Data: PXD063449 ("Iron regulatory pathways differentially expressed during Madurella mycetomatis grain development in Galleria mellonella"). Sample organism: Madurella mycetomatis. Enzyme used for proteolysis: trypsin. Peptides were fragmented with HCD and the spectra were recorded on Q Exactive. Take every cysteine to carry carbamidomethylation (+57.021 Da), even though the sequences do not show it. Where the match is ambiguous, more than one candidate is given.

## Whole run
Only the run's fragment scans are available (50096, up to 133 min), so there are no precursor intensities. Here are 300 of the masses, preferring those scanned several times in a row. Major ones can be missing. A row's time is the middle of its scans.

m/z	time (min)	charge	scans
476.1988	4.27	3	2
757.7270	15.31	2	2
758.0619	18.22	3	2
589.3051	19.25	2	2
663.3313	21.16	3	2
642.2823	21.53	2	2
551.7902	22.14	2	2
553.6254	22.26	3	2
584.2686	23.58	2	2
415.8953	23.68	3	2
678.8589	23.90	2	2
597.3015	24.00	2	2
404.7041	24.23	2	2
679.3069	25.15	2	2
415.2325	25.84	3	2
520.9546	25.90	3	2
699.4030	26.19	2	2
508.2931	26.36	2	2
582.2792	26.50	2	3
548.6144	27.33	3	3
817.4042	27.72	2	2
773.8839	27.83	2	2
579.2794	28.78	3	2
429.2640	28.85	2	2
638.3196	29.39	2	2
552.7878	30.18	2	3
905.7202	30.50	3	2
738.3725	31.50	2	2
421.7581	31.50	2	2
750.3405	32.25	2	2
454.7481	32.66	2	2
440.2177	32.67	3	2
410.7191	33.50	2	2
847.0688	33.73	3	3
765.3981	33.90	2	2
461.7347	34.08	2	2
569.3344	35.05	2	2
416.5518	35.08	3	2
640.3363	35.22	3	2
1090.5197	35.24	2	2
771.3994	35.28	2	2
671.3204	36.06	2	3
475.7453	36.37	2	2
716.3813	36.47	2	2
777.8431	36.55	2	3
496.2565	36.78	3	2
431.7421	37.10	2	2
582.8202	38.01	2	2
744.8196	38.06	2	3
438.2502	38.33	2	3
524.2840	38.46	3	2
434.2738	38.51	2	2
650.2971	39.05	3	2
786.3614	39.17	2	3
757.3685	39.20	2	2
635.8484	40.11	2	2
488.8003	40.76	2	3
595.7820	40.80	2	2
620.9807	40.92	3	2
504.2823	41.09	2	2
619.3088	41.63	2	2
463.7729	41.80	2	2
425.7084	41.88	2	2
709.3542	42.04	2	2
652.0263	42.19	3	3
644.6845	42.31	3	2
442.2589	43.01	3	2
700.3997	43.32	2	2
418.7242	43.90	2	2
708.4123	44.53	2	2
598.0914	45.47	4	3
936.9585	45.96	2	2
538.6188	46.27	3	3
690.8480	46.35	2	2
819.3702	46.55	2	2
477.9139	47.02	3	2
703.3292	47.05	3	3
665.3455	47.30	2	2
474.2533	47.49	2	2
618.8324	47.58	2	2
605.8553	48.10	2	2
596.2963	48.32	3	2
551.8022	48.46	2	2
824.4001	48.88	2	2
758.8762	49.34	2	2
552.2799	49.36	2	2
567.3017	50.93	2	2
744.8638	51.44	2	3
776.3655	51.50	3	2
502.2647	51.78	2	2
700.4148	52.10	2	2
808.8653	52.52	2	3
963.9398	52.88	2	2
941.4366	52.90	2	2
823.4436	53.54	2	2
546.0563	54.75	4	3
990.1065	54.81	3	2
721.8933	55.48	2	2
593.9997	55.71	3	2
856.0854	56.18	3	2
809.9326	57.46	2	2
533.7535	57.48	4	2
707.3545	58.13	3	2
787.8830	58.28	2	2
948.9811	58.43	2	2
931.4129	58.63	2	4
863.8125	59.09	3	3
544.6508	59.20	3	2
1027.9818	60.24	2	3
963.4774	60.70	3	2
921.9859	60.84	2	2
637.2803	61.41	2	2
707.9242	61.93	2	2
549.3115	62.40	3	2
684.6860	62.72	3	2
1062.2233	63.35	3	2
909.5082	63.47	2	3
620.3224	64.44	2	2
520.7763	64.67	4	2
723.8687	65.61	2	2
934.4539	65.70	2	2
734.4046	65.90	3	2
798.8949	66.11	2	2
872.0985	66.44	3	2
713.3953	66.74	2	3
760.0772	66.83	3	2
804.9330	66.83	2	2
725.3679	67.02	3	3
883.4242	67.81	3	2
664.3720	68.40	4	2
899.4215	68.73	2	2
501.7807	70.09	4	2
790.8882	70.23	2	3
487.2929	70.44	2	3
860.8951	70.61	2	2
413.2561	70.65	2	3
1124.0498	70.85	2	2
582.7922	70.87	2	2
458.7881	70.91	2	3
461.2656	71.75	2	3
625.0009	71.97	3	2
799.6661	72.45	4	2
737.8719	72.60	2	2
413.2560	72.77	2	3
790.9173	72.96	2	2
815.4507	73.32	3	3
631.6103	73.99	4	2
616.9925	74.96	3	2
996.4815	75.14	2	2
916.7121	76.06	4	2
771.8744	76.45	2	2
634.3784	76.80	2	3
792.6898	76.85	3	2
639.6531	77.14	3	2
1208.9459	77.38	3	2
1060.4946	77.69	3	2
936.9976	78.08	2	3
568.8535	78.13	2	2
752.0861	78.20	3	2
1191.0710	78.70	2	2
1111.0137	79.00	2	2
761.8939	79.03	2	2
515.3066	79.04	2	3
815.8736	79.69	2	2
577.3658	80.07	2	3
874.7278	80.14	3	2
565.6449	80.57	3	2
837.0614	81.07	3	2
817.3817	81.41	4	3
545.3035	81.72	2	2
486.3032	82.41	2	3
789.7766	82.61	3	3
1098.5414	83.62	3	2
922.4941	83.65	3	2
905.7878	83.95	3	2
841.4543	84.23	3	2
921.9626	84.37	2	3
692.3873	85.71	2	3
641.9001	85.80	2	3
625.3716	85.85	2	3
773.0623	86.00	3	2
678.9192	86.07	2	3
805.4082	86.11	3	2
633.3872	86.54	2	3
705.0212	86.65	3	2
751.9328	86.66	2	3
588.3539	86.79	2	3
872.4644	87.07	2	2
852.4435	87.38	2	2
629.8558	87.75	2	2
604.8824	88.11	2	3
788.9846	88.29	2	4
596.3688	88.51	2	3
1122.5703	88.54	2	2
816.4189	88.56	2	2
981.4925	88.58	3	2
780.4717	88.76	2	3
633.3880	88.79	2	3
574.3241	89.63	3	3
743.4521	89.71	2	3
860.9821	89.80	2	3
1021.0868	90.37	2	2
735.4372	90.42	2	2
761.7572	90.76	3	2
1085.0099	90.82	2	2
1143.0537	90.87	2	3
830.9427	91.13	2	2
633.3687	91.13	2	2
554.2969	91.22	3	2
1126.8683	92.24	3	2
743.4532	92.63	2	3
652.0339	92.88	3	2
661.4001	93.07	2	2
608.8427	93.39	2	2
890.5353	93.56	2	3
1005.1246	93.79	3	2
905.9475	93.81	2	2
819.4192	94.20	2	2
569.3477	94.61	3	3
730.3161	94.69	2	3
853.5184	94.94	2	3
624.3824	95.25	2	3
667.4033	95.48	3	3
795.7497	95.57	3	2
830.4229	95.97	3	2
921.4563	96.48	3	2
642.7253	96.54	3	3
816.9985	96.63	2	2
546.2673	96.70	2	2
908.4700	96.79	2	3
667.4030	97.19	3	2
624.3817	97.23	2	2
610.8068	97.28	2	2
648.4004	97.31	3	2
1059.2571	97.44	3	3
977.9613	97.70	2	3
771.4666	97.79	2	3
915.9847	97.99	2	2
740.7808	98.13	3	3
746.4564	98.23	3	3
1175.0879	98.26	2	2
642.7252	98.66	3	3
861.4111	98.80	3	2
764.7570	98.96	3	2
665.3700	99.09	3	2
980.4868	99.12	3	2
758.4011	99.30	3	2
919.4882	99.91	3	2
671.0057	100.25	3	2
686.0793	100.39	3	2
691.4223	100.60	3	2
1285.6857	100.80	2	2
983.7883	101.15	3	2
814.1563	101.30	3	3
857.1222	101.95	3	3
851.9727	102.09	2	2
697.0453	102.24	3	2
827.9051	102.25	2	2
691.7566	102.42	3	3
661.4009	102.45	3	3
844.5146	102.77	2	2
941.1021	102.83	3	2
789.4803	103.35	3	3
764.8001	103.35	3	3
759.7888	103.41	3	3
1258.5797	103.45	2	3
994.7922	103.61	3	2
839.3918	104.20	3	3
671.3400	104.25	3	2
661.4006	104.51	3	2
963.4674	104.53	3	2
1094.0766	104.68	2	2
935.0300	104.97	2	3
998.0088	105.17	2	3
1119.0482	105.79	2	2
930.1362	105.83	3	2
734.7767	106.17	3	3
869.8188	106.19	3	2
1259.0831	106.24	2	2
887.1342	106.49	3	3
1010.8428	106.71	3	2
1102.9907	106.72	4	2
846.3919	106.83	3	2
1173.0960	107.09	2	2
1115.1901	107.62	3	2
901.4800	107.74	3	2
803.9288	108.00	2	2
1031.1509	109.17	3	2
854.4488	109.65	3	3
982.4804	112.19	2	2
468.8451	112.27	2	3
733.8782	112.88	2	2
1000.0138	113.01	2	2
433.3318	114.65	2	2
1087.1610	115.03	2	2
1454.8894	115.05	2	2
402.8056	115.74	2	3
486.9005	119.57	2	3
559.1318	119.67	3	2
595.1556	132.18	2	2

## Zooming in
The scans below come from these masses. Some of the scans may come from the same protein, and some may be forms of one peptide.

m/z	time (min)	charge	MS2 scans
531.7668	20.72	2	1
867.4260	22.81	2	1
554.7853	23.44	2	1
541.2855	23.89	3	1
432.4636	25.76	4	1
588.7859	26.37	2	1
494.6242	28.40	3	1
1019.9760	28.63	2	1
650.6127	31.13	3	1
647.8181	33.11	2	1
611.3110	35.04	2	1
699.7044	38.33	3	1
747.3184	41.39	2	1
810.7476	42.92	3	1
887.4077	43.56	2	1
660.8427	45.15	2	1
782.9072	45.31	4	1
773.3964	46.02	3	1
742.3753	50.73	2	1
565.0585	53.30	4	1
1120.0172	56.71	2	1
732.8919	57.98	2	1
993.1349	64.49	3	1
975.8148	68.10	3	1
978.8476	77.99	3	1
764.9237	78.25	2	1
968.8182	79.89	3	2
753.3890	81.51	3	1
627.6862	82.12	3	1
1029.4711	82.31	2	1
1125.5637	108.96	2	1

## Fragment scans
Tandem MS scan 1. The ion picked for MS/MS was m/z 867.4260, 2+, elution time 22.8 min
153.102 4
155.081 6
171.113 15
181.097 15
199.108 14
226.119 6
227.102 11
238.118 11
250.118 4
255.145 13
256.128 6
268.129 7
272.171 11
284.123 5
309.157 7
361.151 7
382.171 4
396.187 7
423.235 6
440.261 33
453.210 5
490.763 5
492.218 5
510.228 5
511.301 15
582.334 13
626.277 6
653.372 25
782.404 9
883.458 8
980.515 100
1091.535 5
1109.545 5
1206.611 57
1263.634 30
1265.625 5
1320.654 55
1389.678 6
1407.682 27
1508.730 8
Marked peaks: 272.171 (y2 +PR) | 440.261 (y4 +PA) | 511.301 (y5 +A) | 582.334 (y6 +A) | 653.372 (y7 +A) | 782.404 (y8 +E) | 883.458 (y9 +T) | 980.515 (y10 +P) | 490.763 (y10++) | 1109.545 (y11 +E) | 1206.611 (y12 +P) | 1263.634 (y13 +G) | 1320.654 (y14 +G) | 1407.682 (y15 +S) | 1508.730 (y16 +T) | 226.119 (b3 +AGP) | 255.145 (y2-NH3) | 423.235 (y4-NH3) | 1091.535 (y11-H2O) | 1389.678 (y15-H2O) | 309.157 (b4-H2O) | 396.187 (b5-H2O) | 453.210 (b6-H2O) | 510.228 (b7-H2O) | 155.081 (internal GP) | 171.113 (internal PT-CO) | 181.097 (internal PT-H2O) | 199.108 (internal PT) | 227.102 (internal PE) | 238.118 (internal GPT-H2O) | 256.128 (internal GPT) | 284.123 (internal GPE)
First choice: AGPTSGGPEPTEAAAPAPR, 0.99
Protein: Altered inheritance of mitochondria protein 21 (MMYC01_207690, A0A175VXC8)

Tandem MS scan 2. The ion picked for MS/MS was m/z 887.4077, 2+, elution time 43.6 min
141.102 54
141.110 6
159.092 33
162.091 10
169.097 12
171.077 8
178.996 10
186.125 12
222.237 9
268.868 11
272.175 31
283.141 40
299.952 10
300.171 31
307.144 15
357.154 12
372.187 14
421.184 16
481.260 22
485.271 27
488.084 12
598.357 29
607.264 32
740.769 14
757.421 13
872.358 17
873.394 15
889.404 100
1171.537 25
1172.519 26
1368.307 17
Marked peaks: 307.144 (y2 +CK) | 421.184 (y3 +N) | 607.264 (y4 +W) | 889.404 (y7 +PGQ) | 1171.537 (y10 +PAN) | 300.171 (b2 +IW) | 872.358 (y7-NH3) | 272.175 (a2) | 141.102 (internal PA-CO) | 169.097 (internal PA) | 283.141 (internal PAN) | 159.092 (imm. W)
First choice: IWTSDPANPGQWNCK, 0.90
Protein: Protein transport protein SEC13 (MMYC01_208345, A0A175VW58)

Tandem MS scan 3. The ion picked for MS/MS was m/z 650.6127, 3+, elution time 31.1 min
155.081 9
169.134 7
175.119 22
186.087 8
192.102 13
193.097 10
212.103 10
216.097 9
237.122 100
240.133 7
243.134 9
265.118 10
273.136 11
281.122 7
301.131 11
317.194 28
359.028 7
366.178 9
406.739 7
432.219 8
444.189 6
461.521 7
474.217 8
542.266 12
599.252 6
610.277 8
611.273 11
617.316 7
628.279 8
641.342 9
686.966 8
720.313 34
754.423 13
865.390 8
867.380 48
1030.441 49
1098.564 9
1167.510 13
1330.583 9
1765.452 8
Marked peaks: 175.119 (y1 +R) | 317.194 (y3 +AA) | 432.219 (y4 +D) | 720.313 (y7 +AGC) | 867.380 (y8 +F) | 1030.441 (y9 +Y) | 1167.510 (y10 +H) | 1330.583 (y11 +Y) | 265.118 (b2 +TY) | 237.122 (a2) | 155.081 (internal GP) | 212.103 (internal GPG) | 273.136 (internal YH-CO) | 301.131 (internal YH)
First choice: TYGPGGSYHYFAGCDAAR, 0.99
Protein: Membrane-associated progesterone-binding protein 4 (MMYC01_202291, A0A175W8U2)

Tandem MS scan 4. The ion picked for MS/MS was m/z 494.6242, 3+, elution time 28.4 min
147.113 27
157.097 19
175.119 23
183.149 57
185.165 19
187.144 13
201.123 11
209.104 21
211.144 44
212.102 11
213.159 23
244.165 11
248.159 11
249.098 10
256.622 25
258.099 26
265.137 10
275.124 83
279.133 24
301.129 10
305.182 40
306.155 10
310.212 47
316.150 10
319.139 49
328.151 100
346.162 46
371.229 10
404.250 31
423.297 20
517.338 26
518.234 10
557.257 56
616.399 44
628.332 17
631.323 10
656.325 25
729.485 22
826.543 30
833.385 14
Marked peaks: 147.113 (y1 +K) | 248.159 (y2 +T) | 305.182 (y3 +G) | 404.250 (y4 +V) | 517.338 (y5 +L) | 616.399 (y6 +V) | 729.485 (y7 +I) | 826.543 (y8 +P) | 275.124 (b2 +HH) | 346.162 (b3 +A) | 557.257 (b5 +PN) | 279.133 (b5++) | 656.325 (b6 +V) | 328.151 (b3-H2O) | 628.332 (a6) | 157.097 (internal VG) | 183.149 (internal PI-CO) | 185.165 (internal IV-CO) | 209.104 (internal HA) | 211.144 (internal PI) | 212.102 (internal PN) | 213.159 (internal IV) | 306.155 (internal HAP) | 310.212 (internal VPI) | 371.229 (internal LVGT) | 423.297 (internal PIVL)
First choice: HHAPNVPIVLVGTK, 0.99
Protein: Ras-related C3 botulinum toxin substrate 1 (MMYC01_202059, A0A175WB80)

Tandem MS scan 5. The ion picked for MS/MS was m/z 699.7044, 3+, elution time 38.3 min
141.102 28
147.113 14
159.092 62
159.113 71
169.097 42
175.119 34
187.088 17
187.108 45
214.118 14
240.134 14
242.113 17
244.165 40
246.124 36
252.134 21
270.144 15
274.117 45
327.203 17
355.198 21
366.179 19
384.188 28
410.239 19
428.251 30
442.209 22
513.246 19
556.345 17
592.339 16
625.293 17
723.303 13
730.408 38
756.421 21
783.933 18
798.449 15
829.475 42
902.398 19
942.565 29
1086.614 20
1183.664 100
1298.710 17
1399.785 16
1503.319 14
Marked peaks: 147.113 (y1 +K) | 244.165 (y2 +P) | 428.251 (y4 +PS) | 556.345 (y5 +K) | 730.408 (y7 +SS) | 829.475 (y8 +V) | 942.565 (y9 +I) | 1086.614 (y11 +GS) | 1183.664 (y12 +P) | 592.339 (y12++) | 783.933 (y16++) | 187.108 (b2 +SV) | 410.239 (y4-H2O) | 169.097 (b2-H2O) | 442.209 (b4-H2O) | 513.246 (b5-H2O) | 159.113 (a2) | 240.134 (internal APA) | 242.113 (internal PGS) | 246.124 (internal SW-CO) | 252.134 (internal PAT-H2O) | 270.144 (internal PAT) | 274.117 (internal SW) | 355.198 (internal PGSI) | 384.188 (internal PATN) | 159.092 (imm. W)
First choice: SVSWAPATNPGSIVSSKPSPK, 0.99
Protein: Protein transport protein SEC13 (MMYC01_208345, A0A175VW58)

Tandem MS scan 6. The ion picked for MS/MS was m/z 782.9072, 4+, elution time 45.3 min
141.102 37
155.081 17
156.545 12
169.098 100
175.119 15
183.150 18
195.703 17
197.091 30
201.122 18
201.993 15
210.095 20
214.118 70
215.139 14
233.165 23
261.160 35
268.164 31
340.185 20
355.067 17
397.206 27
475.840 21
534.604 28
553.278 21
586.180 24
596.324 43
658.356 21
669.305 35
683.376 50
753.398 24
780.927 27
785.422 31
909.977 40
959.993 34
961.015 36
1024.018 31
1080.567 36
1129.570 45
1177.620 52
Marked peaks: 780.927 (y14++) | 909.977 (y16++ +EE) | 1024.018 (y18++ +EV) | 1177.620 (y21++ +PPL) | 785.422 (y21+++) | 214.118 (b2 +VN) | 1080.567 (b10) | 197.091 (b2-NH3) | 268.164 (internal PAV) | 340.185 (internal PLE) | 397.206 (internal PAVE)
First choice: VNYPAVEPPLEVEEPASRPTSRPTSLYK at M+2, 0.60
Protein: Altered inheritance of mitochondria protein 21 (MMYC01_207690, A0A175VXC8), if the peptide is right

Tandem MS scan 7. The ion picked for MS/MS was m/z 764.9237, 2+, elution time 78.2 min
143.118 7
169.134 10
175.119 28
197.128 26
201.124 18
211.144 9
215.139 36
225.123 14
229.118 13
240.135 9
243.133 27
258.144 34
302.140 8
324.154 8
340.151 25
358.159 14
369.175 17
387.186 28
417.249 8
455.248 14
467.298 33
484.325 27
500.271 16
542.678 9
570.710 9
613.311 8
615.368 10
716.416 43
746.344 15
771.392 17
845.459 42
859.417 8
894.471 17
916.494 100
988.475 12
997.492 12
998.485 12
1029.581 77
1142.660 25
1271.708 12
Marked peaks: 175.119 (y1 +R) | 484.325 (y4 +PVL) | 615.368 (y5 +M) | 716.416 (y6 +T) | 845.459 (y7 +E) | 916.494 (y8 +A) | 1029.581 (y9 +L) | 1142.660 (y10 +I) | 1271.708 (y11 +E) | 258.144 (b3 +SGI) | 387.186 (b4 +E) | 500.271 (b5 +I) | 467.298 (y4-NH3) | 240.135 (b3-H2O) | 369.175 (b4-H2O) | 169.134 (internal PV-CO) | 197.128 (internal PV) | 215.139 (internal IE-CO) | 225.123 (internal IE-H2O) | 243.133 (internal IE)
First choice: SGIEILAETMPVLR, 0.99
Protein: L-lactate dehydrogenase (cytochrome) (MMYC01_203612, A0A175W9J5)

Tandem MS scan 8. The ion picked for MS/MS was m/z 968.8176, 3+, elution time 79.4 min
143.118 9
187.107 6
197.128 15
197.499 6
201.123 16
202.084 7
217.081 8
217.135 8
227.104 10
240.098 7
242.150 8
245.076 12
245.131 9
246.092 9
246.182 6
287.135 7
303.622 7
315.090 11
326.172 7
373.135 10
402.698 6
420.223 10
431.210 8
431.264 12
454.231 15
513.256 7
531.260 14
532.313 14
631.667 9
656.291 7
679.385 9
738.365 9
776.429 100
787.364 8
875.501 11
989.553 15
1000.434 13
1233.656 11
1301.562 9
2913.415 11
Marked peaks: 246.182 (y2 +VK) | 431.264 (y4 +GQ) | 532.313 (y5 +T) | 679.385 (y6 +F) | 776.429 (y7 +P) | 875.501 (y8 +V) | 989.553 (y9 +N) | 1233.656 (y11 +LM) | 431.210 (b4) | 197.128 (b2-H2O) | 738.365 (b7-H2O) | 217.081 (internal SE) | 227.104 (internal EP) | 242.150 (internal QL) | 245.076 (internal DE) | 245.131 (internal LM) | 246.092 (internal MN) | 287.135 (internal TGQ) | 326.172 (internal PEV) | 373.135 (internal DEQ) | 454.231 (internal PEVQ) | 531.260 (internal PFTGQ) | 656.291 (internal PEVQSD)
First choice: LTSEPEVQSDVDEQLLMNVPFTGQVK at M+1, 0.90
Protein: PITH domain-containing protein 1 (MMYC01_202922, A0A175WB78)

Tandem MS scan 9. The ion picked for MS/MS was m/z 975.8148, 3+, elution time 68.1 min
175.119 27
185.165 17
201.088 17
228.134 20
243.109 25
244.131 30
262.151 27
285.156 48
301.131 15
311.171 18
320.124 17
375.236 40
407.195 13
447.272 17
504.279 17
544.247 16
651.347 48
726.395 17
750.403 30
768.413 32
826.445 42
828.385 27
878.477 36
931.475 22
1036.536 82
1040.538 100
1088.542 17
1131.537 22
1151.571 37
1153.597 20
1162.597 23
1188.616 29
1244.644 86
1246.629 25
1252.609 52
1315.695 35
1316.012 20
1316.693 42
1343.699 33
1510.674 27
Marked peaks: 175.119 (y1 +R) | 262.151 (y2 +S) | 375.236 (y3 +L) | 504.279 (y4 +E) | 651.347 (y5 +F) | 878.477 (y7 +QV) | 1036.536 (y9 +GT) | 1151.571 (y10 +D) | 1252.609 (y11 +T) | 826.445 (b7) | 1040.538 (b9 +VD) | 1244.644 (b11 +FG) | 1343.699 (b12 +V) | 244.131 (y4-NH3++) | 185.165 (a2) | 1315.695 (a12) | 201.088 (internal AE) | 228.134 (internal IN) | 320.124 (internal DFG) | 1316.693 (a12 iso1)
First choice: VIINRDDVDFGVAEETDGTQVFELSR at M+1, 0.99
Protein: PITH domain-containing protein 1 (MMYC01_202922, A0A175WB78)

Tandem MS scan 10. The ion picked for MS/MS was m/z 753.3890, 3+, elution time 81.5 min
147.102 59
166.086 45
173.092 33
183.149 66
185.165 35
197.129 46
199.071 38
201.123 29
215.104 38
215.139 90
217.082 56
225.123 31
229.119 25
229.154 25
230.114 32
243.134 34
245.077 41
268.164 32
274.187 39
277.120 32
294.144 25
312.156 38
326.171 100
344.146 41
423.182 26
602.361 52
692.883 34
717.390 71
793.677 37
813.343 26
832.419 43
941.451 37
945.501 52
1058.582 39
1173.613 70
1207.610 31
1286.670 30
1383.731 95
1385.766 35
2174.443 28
Marked peaks: 274.187 (y2 +VR) | 602.361 (y5 +AKE) | 717.390 (y6 +D) | 832.419 (y7 +D) | 945.501 (y8 +L) | 1058.582 (y9 +L) | 1173.613 (y10 +D) | 243.134 (b2 +EL) | 225.123 (b2-H2O) | 312.156 (b3-H2O) | 215.139 (a2) | 326.171 (internal PID) | 344.146 (internal LDD)
First choice: ELSELTAMPIDLLDDAKEVR, 0.99
Protein: ATPase family AAA domain-containing protein 3B (MMYC01_203380, A0A175WB14)

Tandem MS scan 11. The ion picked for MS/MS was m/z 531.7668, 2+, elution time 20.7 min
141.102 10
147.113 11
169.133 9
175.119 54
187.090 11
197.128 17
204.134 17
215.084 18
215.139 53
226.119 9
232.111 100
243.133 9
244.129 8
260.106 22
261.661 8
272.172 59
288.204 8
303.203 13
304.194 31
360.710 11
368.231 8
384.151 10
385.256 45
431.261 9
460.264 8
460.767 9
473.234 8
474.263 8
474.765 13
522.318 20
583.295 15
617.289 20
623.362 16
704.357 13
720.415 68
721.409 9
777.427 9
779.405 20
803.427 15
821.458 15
Marked peaks: 147.113 (y1 +K) | 204.134 (y2 +G) | 303.203 (y3 +V) | 431.261 (y5 +GA) | 704.357 (y8 +TGD) | 803.427 (y9 +V) | 260.106 (b2 +CV) | 232.111 (a2)
First choice: CVVTGDGAVGK, 0.99
Protein: Ras-related C3 botulinum toxin substrate 1 (MMYC01_202059, A0A175WB80)

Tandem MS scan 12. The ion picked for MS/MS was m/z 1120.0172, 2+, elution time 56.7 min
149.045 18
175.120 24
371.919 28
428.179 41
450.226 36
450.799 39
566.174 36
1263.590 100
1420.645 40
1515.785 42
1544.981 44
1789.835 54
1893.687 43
Marked peaks: 175.120 (y1 +R) | 450.226 (y4 +STS) | 1263.590 (y11) | 1789.835 (b17) | 428.179 (internal PSDQ)
First choice: GYAGTPSDQVGWQALEESTSR, 0.60
Protein: Altered inheritance of mitochondria protein 21 (MMYC01_207690, A0A175VXC8), if the peptide is right

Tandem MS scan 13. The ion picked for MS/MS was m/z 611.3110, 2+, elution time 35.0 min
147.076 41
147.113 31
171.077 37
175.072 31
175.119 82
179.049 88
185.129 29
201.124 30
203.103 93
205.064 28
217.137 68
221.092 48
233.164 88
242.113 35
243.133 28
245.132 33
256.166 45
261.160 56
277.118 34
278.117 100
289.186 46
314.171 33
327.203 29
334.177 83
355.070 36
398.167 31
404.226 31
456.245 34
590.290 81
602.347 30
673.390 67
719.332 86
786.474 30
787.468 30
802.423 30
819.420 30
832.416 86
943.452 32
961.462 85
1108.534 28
Marked peaks: 175.119 (y1 +R) | 404.226 (y3 +TQ) | 590.290 (y5 +GE) | 719.332 (y6 +E) | 832.416 (y7 +I) | 961.462 (y8 +E) | 1108.534 (y9 +F) | 261.160 (b2 +IF) | 943.452 (y8-H2O) | 233.164 (a2)
First choice: IFEIEGETQR, 0.99
Protein: Protein transport protein SEC13 (MMYC01_208345, A0A175VW58)

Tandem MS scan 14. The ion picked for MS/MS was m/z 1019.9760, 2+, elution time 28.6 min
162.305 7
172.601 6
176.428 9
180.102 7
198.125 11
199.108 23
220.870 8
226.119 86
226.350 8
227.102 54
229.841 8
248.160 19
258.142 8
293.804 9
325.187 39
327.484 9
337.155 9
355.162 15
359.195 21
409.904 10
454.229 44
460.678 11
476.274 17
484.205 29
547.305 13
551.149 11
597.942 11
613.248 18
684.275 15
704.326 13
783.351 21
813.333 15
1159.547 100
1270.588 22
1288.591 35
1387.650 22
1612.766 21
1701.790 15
Marked peaks: 248.160 (y2 +TK) | 476.274 (y4 +VE) | 547.305 (y5 +A) | 1159.547 (y10) | 1288.591 (y11 +E) | 1387.650 (y12 +V) | 1612.766 (y14 +PQ) | 359.195 (y3-H2O) | 1270.588 (y11-H2O) | 325.187 (internal PQV) | 355.162 (internal EPQ) | 454.229 (internal EPQV) | 484.205 (internal EPEQ) | 613.248 (internal PEQEE)
First choice: EAPEPQVEPEQEEAVETK, 0.90
Protein: Altered inheritance of mitochondria protein 21 (MMYC01_207690, A0A175VXC8)

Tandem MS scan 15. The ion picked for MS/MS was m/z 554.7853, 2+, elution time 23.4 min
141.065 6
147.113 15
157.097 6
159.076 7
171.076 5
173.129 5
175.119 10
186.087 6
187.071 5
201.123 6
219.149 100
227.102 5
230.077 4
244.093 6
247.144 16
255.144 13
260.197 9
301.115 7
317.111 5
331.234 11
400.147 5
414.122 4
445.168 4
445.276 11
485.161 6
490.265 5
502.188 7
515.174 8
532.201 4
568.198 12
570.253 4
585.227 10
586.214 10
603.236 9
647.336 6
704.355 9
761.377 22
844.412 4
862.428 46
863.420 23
Marked peaks: 147.113 (y1 +K) | 260.197 (y2 +L) | 331.234 (y3 +A) | 445.276 (y4 +N) | 647.336 (y6 +SD) | 704.355 (y7 +G) | 761.377 (y8 +G) | 862.428 (y9 +T) | 247.144 (b2 +FV) | 844.412 (y9-H2O) | 219.149 (a2) | 141.065 (internal TG-H2O) | 159.076 (internal TG) | 173.129 (internal VT-CO) | 186.087 (internal NA) | 201.123 (internal VT) | 230.077 (internal DN) | 301.115 (internal DNA) | 317.111 (internal SDN)
First choice: FVTGGSDNALK, 0.99
Protein: Protein transport protein SEC13 (MMYC01_208345, A0A175VW58)

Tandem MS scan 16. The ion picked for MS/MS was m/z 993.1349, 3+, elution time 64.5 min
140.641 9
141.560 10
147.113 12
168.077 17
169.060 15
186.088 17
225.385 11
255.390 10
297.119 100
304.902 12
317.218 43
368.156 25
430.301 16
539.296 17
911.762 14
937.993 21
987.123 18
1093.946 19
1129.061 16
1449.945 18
Marked peaks: 147.113 (y1 +K) | 317.218 (y3 +GL) | 430.301 (y4 +L) | 186.088 (b2 +QG) | 168.077 (b2-H2O) | 169.060 (b2-NH3) | 297.119 (b3-NH3) | 368.156 (b4-NH3) | 1093.946 (b19-NH3++)
First choice: QGQACAEEIDAYRYTECSALTQLGLK at M+2, 0.60
Protein: Ras-related C3 botulinum toxin substrate 1 (MMYC01_202059, A0A175WB80), if the peptide is right

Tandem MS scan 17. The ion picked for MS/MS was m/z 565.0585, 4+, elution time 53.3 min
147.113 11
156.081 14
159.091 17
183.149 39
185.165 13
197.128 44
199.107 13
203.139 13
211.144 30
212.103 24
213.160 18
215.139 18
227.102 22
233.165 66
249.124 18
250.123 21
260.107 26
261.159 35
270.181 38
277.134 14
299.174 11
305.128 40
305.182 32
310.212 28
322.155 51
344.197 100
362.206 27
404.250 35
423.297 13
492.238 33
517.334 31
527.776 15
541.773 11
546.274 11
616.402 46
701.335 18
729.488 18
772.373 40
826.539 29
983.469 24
Relative to scan 4, this peptide measures about 775.35 Da heavier. Recurring here: scan 4's y1, y3, y4, y5, y6, y7 and y8.
Marked peaks: 147.113 (y1 +K) | 305.182 (y3 +GT) | 404.250 (y4 +V) | 517.334 (y5 +L) | 616.402 (y6 +V) | 729.488 (y7 +I) | 826.539 (y8 +P) | 322.155 (a2) | 270.181 (internal LVG) | 310.212 (internal VPI) | 423.297 (internal PIVL) | 701.335 (internal PEISHH) | 159.091 (imm. W)
First choice: WYPEISHHAPNVPIVLVGTK, 0.90
Protein: Ras-related C3 botulinum toxin substrate 1 (MMYC01_202059, A0A175WB80)

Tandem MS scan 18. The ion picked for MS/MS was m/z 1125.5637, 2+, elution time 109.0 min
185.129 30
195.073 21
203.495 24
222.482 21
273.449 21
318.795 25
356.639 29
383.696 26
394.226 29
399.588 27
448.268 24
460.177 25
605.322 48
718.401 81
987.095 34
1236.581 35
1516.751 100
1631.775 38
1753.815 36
Marked peaks: 605.322 (y4) | 718.401 (y5 +I) | 1516.751 (y12) | 1631.775 (y13 +D) | 185.129 (b2 +AI)
First choice: AISSFIDPALSWEDIPWFR, 0.90
Protein: L-lactate dehydrogenase (cytochrome) (MMYC01_203612, A0A175W9J5)

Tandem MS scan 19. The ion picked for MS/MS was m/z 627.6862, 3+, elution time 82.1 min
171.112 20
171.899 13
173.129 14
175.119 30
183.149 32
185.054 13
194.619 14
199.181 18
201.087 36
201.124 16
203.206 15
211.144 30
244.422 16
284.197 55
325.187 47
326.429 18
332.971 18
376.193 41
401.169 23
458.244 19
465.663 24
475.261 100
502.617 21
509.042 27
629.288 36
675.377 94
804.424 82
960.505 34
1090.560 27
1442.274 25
Marked peaks: 175.119 (y1 +R) | 376.193 (y3 +NS) | 475.261 (y4 +V) | 675.377 (y6 +SL) | 804.424 (y7 +E) | 960.505 (y9 +GV) | 171.112 (b2 +LG) | 284.197 (b3 +L) | 173.129 (internal SL-CO) | 183.149 (internal IP-CO) | 201.087 (internal AE) | 201.124 (internal SL) | 211.144 (internal IP) | 325.187 (internal PLN)
First choice: LGLIPLNAEGVESLVNSR, 0.90
Protein: DNA-directed RNA polymerase II subunit RPB3 (MMYC01_202369, A0A175W9L8)

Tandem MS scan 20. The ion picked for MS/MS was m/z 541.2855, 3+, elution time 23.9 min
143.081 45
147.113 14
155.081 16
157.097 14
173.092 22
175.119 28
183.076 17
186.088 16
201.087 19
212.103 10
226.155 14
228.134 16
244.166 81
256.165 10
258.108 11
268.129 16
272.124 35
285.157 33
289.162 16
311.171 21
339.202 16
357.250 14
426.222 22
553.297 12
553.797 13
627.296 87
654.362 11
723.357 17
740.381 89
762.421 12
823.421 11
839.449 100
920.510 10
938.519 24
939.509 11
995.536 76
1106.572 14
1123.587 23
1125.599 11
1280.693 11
Marked peaks: 175.119 (y1 +R) | 289.162 (y3 +GG) | 426.222 (y4 +H) | 627.296 (y6 +SN) | 740.381 (y7 +L) | 839.449 (y8 +V) | 938.519 (y9 +V) | 1123.587 (y11 +QG) | 143.081 (b2 +AA) | 272.124 (b3 +E) | 723.357 (y7-NH3) | 920.510 (y9-H2O) | 1106.572 (y11-NH3) | 553.297 (y11-H2O++) | 157.097 (internal GV) | 173.092 (internal AE-CO) | 183.076 (internal AE-H2O) | 186.088 (internal QG) | 201.087 (internal AE) | 228.134 (internal VQ) | 256.165 (internal GVV) | 258.108 (internal EAG) | 285.157 (internal GVQ) | 553.797 (y11-H2O++ iso1)
First choice: AAEAGVQGVVLSNHGGR, 0.99
Protein: L-lactate dehydrogenase (cytochrome) (MMYC01_203612, A0A175W9J5)

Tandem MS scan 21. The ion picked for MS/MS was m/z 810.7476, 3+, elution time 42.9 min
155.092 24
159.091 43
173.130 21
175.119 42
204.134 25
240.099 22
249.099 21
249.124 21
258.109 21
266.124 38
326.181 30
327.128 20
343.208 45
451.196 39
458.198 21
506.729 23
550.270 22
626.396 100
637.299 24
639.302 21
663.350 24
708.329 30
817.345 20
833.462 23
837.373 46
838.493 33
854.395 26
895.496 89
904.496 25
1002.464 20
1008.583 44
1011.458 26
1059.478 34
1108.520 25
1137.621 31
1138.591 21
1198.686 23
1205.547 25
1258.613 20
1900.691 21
Marked peaks: 175.119 (y1 +R) | 343.208 (y3 +PA) | 626.396 (y6 +GLI) | 895.496 (y9 +GPD) | 1008.583 (y10 +L) | 1137.621 (y11 +E) | 266.124 (b2 +HQ) | 637.299 (b5 +EEL) | 708.329 (b6 +A) | 837.373 (b7 +E) | 326.181 (y3-NH3) | 249.099 (b2-NH3) | 240.099 (internal QE-H2O) | 258.109 (internal QE) | 327.128 (internal GPDG)
First choice: HQEELAEKEAQELGPDGLIPAR, 0.99
Protein: Altered inheritance of mitochondria protein 21 (MMYC01_207690, A0A175VXC8)

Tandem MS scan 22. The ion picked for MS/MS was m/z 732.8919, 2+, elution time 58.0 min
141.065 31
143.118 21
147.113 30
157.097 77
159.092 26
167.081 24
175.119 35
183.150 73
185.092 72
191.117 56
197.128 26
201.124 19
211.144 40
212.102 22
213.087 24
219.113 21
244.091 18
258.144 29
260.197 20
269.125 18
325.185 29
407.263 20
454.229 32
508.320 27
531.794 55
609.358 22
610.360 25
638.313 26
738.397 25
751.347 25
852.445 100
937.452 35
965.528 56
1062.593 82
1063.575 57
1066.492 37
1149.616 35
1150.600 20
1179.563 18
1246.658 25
Marked peaks: 147.113 (y1 +K) | 260.197 (y2 +L) | 407.263 (y3 +F) | 508.320 (y4 +T) | 609.358 (y5 +T) | 738.397 (y6 +E) | 852.445 (y7 +N) | 965.528 (y8 +L) | 1062.593 (y9 +P) | 531.794 (y9++) | 1149.616 (y10 +S) | 1246.658 (y11 +P) | 219.113 (b2 +FA) | 191.117 (a2) | 325.185 (internal PLN) | 454.229 (internal PLNE) | 638.313 (internal PSPLNE)
First choice: FAPSPLNETTFLK, 0.99
Protein: Altered inheritance of mitochondria protein 21 (MMYC01_207690, A0A175VXC8)

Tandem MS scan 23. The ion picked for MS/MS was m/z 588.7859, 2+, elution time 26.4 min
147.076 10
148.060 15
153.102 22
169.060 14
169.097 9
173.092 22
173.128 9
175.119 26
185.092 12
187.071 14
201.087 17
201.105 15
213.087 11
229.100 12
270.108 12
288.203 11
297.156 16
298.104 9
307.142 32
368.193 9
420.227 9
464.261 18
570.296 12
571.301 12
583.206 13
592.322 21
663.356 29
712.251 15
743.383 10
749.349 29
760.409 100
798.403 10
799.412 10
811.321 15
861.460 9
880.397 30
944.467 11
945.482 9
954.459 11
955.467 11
Marked peaks: 175.119 (y1 +R) | 464.261 (y4 +AFA) | 592.322 (y5 +Q) | 663.356 (y6 +A) | 760.409 (y7 +P) | 861.460 (y8 +T) | 187.071 (b2 +EG) | 743.383 (y7-NH3) | 169.060 (b2-H2O) | 298.104 (b3-H2O) | 297.156 (internal PAQ) | 368.193 (internal PAQA)
First choice: EGETPAQAFAR, 0.99
Protein: Altered inheritance of mitochondria protein 21 (MMYC01_207690, A0A175VXC8)

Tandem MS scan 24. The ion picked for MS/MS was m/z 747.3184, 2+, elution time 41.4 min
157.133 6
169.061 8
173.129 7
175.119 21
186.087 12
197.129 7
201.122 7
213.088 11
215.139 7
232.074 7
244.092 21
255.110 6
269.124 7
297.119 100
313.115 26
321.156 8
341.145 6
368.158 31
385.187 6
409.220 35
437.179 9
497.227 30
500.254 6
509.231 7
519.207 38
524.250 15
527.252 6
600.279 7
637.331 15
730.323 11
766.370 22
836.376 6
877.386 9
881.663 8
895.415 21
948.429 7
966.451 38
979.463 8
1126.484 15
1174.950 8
Marked peaks: 175.119 (y1 +R) | 409.220 (y3 +AY) | 524.250 (y4 +D) | 637.331 (y5 +I) | 766.370 (y6 +E) | 895.415 (y7 +E) | 966.451 (y8 +A) | 1126.484 (y9 +C) | 169.061 (b2 +(-17.03)-QG) | 297.119 (b3 +Q) | 368.158 (b4 +A) | 321.156 (y2-NH3) | 269.124 (a3) | 186.087 (internal GQ) | 232.074 (internal AC)
First choice: (-17.03)-QGQACAEEIDAYR, 0.99
Protein: Ras-related C3 botulinum toxin substrate 1 (MMYC01_202059, A0A175WB80)

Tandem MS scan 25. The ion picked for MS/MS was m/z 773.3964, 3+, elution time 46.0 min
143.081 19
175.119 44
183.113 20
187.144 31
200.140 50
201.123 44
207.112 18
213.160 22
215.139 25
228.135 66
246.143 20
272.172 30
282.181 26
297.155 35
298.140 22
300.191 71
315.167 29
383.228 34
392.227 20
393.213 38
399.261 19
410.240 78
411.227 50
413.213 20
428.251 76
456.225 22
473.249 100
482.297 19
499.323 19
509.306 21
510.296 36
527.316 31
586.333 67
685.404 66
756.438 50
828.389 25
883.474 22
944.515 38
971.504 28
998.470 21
Marked peaks: 175.119 (y1 +R) | 473.249 (y4 +PSN) | 586.333 (y5 +L) | 685.404 (y6 +V) | 756.438 (y7 +A) | 944.515 (y9 +ST) | 971.504 (y19++) | 143.081 (b2 +AA) | 456.225 (y4-NH3) | 228.135 (internal GIG)
First choice: AASFGIGRPSSIDDSTAVLPSNR, 0.90
Protein: Altered inheritance of mitochondria protein 21 (MMYC01_207690, A0A175VXC8)

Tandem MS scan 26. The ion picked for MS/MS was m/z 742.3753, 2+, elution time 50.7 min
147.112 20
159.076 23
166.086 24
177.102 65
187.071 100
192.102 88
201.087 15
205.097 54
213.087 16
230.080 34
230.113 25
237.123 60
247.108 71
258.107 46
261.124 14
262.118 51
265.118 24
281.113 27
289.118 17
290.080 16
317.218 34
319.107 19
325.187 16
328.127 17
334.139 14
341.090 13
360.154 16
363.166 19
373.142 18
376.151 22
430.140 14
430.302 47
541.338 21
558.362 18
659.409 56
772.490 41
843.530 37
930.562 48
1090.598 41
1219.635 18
Marked peaks: 147.112 (y1 +K) | 317.218 (y3 +GL) | 430.302 (y4 +L) | 558.362 (y5 +Q) | 659.409 (y6 +T) | 772.490 (y7 +L) | 843.530 (y8 +A) | 930.562 (y9 +S) | 1090.598 (y10 +C) | 1219.635 (y11 +E) | 265.118 (b2 +YT) | 541.338 (y5-NH3) | 247.108 (b2-H2O) | 376.151 (b3-H2O) | 237.123 (a2) | 159.076 (internal SA) | 230.113 (internal TQ) | 290.080 (internal EC) | 319.107 (internal CSA)
First choice: YTECSALTQLGLK, 0.99
Protein: Ras-related C3 botulinum toxin substrate 1 (MMYC01_202059, A0A175WB80)

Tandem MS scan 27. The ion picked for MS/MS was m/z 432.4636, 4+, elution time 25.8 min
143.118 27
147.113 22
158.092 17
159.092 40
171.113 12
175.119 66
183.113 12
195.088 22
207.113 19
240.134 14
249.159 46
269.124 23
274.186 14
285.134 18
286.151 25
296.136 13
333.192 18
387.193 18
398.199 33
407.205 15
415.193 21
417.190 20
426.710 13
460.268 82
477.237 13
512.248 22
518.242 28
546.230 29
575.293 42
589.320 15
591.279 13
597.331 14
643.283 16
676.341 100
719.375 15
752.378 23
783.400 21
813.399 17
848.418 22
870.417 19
Marked peaks: 175.119 (y1 +R) | 274.186 (y2 +V) | 460.268 (y3 +W) | 575.293 (y4 +D) | 676.341 (y5 +T) | 813.399 (y6 +H) | 407.205 (y6++) | 870.417 (y7 +G) | 417.190 (b3 +MER) | 546.230 (b4 +E) | 643.283 (b5 +P) | 518.242 (b13+++) | 158.092 (y1-NH3) | 398.199 (y6-H2O++) | 426.710 (y7-H2O++) | 477.237 (y8-H2O++) | 195.088 (internal GH) | 286.151 (internal ER) | 296.136 (internal TGH) | 415.193 (internal ERE) | 512.248 (internal EREP) | 159.092 (imm. W)
First choice: MEREPLTGHTDWVR, 0.99
Protein: Protein transport protein SEC13 (MMYC01_208345, A0A175VW58)

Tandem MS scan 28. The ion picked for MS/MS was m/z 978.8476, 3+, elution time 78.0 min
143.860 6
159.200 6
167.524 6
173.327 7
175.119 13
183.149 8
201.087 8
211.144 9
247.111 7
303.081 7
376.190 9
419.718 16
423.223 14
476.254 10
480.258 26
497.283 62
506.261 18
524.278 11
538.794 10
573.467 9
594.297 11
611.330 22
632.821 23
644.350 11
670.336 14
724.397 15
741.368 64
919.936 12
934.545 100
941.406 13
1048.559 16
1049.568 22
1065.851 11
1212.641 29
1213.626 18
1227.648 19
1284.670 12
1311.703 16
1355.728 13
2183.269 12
Marked peaks: 175.119 (y1 +R) | 497.283 (y4 +PPQ) | 611.330 (y5 +N) | 934.545 (y8 +PLL) | 1049.568 (y9 +D) | 1212.641 (y10 +Y) | 1311.703 (y11 +V) | 670.336 (b6) | 741.368 (b7 +A) | 419.718 (b8++ +P) | 1048.559 (b10 +PI) | 632.821 (b12++ +DT) | 480.258 (y4-NH3) | 594.297 (y5-NH3) | 1227.648 (y23-H2O++) | 1284.670 (y24-H2O++) | 183.149 (internal PI-CO) | 211.144 (internal PI) | 423.223 (internal PPID)
First choice: SLFNHAAPPIDTLSSAVYDPLLNPPQR at M+1, 0.99
Protein: L-lactate dehydrogenase (cytochrome) (MMYC01_203612, A0A175W9J5)

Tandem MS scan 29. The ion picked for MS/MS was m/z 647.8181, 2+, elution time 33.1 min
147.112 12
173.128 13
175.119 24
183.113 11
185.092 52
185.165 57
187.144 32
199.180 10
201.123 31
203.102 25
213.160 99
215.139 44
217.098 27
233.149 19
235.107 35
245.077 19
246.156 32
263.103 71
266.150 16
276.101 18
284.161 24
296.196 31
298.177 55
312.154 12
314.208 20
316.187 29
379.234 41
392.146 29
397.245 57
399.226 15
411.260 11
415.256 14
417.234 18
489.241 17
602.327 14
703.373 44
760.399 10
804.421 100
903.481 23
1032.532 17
Marked peaks: 175.119 (y1 +R) | 246.156 (y2 +A) | 489.241 (y4 +NE) | 602.327 (y5 +L) | 703.373 (y6 +T) | 804.421 (y7 +T) | 903.481 (y8 +V) | 1032.532 (y9 +E) | 263.103 (b2 +FD) | 392.146 (b3 +E) | 235.107 (a2) | 298.177 (internal TTL-H2O) | 316.187 (internal TTL) | 415.256 (internal VTTL)
First choice: FDEVTTLNEAR, 0.99
Protein: PITH domain-containing protein 1 (MMYC01_202922, A0A175WB78)

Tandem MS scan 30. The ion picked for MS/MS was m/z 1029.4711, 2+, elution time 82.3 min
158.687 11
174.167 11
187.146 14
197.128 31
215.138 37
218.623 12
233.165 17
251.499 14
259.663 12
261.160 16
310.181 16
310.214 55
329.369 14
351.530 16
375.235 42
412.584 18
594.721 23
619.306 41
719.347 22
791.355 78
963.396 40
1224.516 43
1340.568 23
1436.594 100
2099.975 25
Marked peaks: 375.235 (y3 +VTR) | 619.306 (y5 +ED) | 791.355 (y7 +GD) | 963.396 (y9 +GD) | 1224.516 (y11 +NF) | 1436.594 (y13 +PD) | 215.138 (b2 +LT) | 197.128 (b2-H2O) | 310.214 (b3-H2O) | 187.146 (a2) | 233.165 (internal LF-CO) | 261.160 (internal LF)
First choice: LTLFFPDNFGDGDEDVTR, 0.90
Protein: PITH domain-containing protein 1 (MMYC01_202922, A0A175WB78)

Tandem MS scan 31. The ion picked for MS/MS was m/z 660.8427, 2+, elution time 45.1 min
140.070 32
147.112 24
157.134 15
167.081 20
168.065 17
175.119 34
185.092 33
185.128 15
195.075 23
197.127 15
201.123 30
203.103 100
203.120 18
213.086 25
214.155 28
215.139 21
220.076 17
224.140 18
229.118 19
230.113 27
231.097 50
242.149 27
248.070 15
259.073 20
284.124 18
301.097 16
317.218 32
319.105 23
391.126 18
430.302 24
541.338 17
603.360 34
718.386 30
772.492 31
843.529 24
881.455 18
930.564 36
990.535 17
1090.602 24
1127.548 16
Relative to scan 26, the neutral mass is about 163.07 Da lighter. The peaks in common include that scan's y1, y3, y4, y7, y8 and y9.
Marked peaks: 147.112 (y1 +K) | 317.218 (y3 +GL) | 430.302 (y4 +L) | 772.492 (y7 +LTQ) | 843.529 (y8 +A) | 930.564 (y9 +S) | 231.097 (b2 +TE) | 391.126 (b3 +C) | 541.338 (y5-NH3) | 213.086 (b2-H2O) | 203.103 (a2) | 301.097 (internal CSA-H2O) | 319.105 (internal CSA)
First choice: TECSALTQLGLK, 0.99
Protein: Ras-related C3 botulinum toxin substrate 1 (MMYC01_202059, A0A175WB80)

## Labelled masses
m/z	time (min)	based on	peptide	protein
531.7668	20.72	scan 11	CVVTGDGAVGK	Ras-related C3 botulinum toxin substrate 1 (A0A175WB80)
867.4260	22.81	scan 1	AGPTSGGPEPTEAAAPAPR	Altered inheritance of mitochondria protein 21 (A0A175VXC8)
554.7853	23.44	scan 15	FVTGGSDNALK	Protein transport protein SEC13 (A0A175VW58)
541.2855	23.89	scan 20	AAEAGVQGVVLSNHGGR	L-lactate dehydrogenase (cytochrome) (A0A175W9J5)
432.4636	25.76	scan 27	MEREPLTGHTDWVR	Protein transport protein SEC13 (A0A175VW58)
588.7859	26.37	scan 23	EGETPAQAFAR	Altered inheritance of mitochondria protein 21 (A0A175VXC8)
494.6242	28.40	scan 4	HHAPNVPIVLVGTK	Ras-related C3 botulinum toxin substrate 1 (A0A175WB80)
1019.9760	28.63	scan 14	EAPEPQVEPEQEEAVETK	Altered inheritance of mitochondria protein 21 (A0A175VXC8)
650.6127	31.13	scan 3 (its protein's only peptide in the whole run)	TYGPGGSYHYFAGCDAAR	Membrane-associated progesterone-binding protein 4 (A0A175W8U2) (rests on one peptide)
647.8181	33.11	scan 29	FDEVTTLNEAR	PITH domain-containing protein 1 (A0A175WB78)
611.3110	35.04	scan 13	IFEIEGETQR	Protein transport protein SEC13 (A0A175VW58)
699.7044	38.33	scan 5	SVSWAPATNPGSIVSSKPSPK	Protein transport protein SEC13 (A0A175VW58)
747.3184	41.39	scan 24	(-17.03)-QGQACAEEIDAYR	Ras-related C3 botulinum toxin substrate 1 (A0A175WB80)
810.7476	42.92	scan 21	HQEELAEKEAQELGPDGLIPAR	Altered inheritance of mitochondria protein 21 (A0A175VXC8)
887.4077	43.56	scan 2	IWTSDPANPGQWNCK	Protein transport protein SEC13 (A0A175VW58)
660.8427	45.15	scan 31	TECSALTQLGLK	Ras-related C3 botulinum toxin substrate 1 (A0A175WB80)
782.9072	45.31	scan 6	VNYPAVEPPLEVEEPASRPTSRPTSLYK at M+2 (uncertain)	Altered inheritance of mitochondria protein 21 (A0A175VXC8), if the peptide is right
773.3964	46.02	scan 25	AASFGIGRPSSIDDSTAVLPSNR	Altered inheritance of mitochondria protein 21 (A0A175VXC8)
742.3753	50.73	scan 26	YTECSALTQLGLK	Ras-related C3 botulinum toxin substrate 1 (A0A175WB80)
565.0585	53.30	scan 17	WYPEISHHAPNVPIVLVGTK	Ras-related C3 botulinum toxin substrate 1 (A0A175WB80)
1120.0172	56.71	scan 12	GYAGTPSDQVGWQALEESTSR (uncertain)	Altered inheritance of mitochondria protein 21 (A0A175VXC8), if the peptide is right
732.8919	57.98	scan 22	FAPSPLNETTFLK	Altered inheritance of mitochondria protein 21 (A0A175VXC8)
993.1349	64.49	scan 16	QGQACAEEIDAYRYTECSALTQLGLK at M+2 (uncertain)	Ras-related C3 botulinum toxin substrate 1 (A0A175WB80), if the peptide is right
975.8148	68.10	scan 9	VIINRDDVDFGVAEETDGTQVFELSR at M+1	PITH domain-containing protein 1 (A0A175WB78)
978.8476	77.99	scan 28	SLFNHAAPPIDTLSSAVYDPLLNPPQR at M+1	L-lactate dehydrogenase (cytochrome) (A0A175W9J5)
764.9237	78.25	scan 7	SGIEILAETMPVLR	L-lactate dehydrogenase (cytochrome) (A0A175W9J5)
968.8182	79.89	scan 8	LTSEPEVQSDVDEQLLMNVPFTGQVK at M+1	PITH domain-containing protein 1 (A0A175WB78)
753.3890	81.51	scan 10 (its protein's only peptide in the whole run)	ELSELTAMPIDLLDDAKEVR	ATPase family AAA domain-containing protein 3B (A0A175WB14) (rests on one peptide)
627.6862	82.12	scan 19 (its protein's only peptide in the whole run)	LGLIPLNAEGVESLVNSR	DNA-directed RNA polymerase II subunit RPB3 (A0A175W9L8) (rests on one peptide)
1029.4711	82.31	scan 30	LTLFFPDNFGDGDEDVTR	PITH domain-containing protein 1 (A0A175WB78)
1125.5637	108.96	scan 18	AISSFIDPALSWEDIPWFR	L-lactate dehydrogenase (cytochrome) (A0A175W9J5)

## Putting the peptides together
- Scans 1, 14, 21, 22, 23 and 25: 6 peptides of Altered inheritance of mitochondria protein 21 (MMYC01_207690, A0A175VXC8). These scans cover residues 47-59, 148-170, 527-559, 673-691 and 884-901 of its 934 residues. Scans 6 and 12 may belong here too.
- Scans 2, 5, 13, 15 and 27: 5 peptides of Protein transport protein SEC13 (MMYC01_208345, A0A175VW58). These scans cover residues 54-63, 168-188, 195-205, 218-231 and 256-270 of its 318 residues.
- Scans 4, 11, 17, 24, 26 and 31: 6 peptides of Ras-related C3 botulinum toxin substrate 1 (MMYC01_202059, A0A175WB80). These scans cover residues 12-22, 103-122 and 147-172 of its 201 residues. Scan 16 may belong here too.
- Scans 7, 18, 20 and 28: 4 peptides of L-lactate dehydrogenase (cytochrome) (MMYC01_203612, A0A175W9J5). These scans cover residues 302-320, 341-357, 364-377 and 463-489 of its 499 residues.
- Scans 8, 9, 29 and 30: 4 peptides of PITH domain-containing protein 1 (MMYC01_202922, A0A175WB78). These scans cover residues 40-50, 66-91, 111-136 and 156-173 of its 225 residues.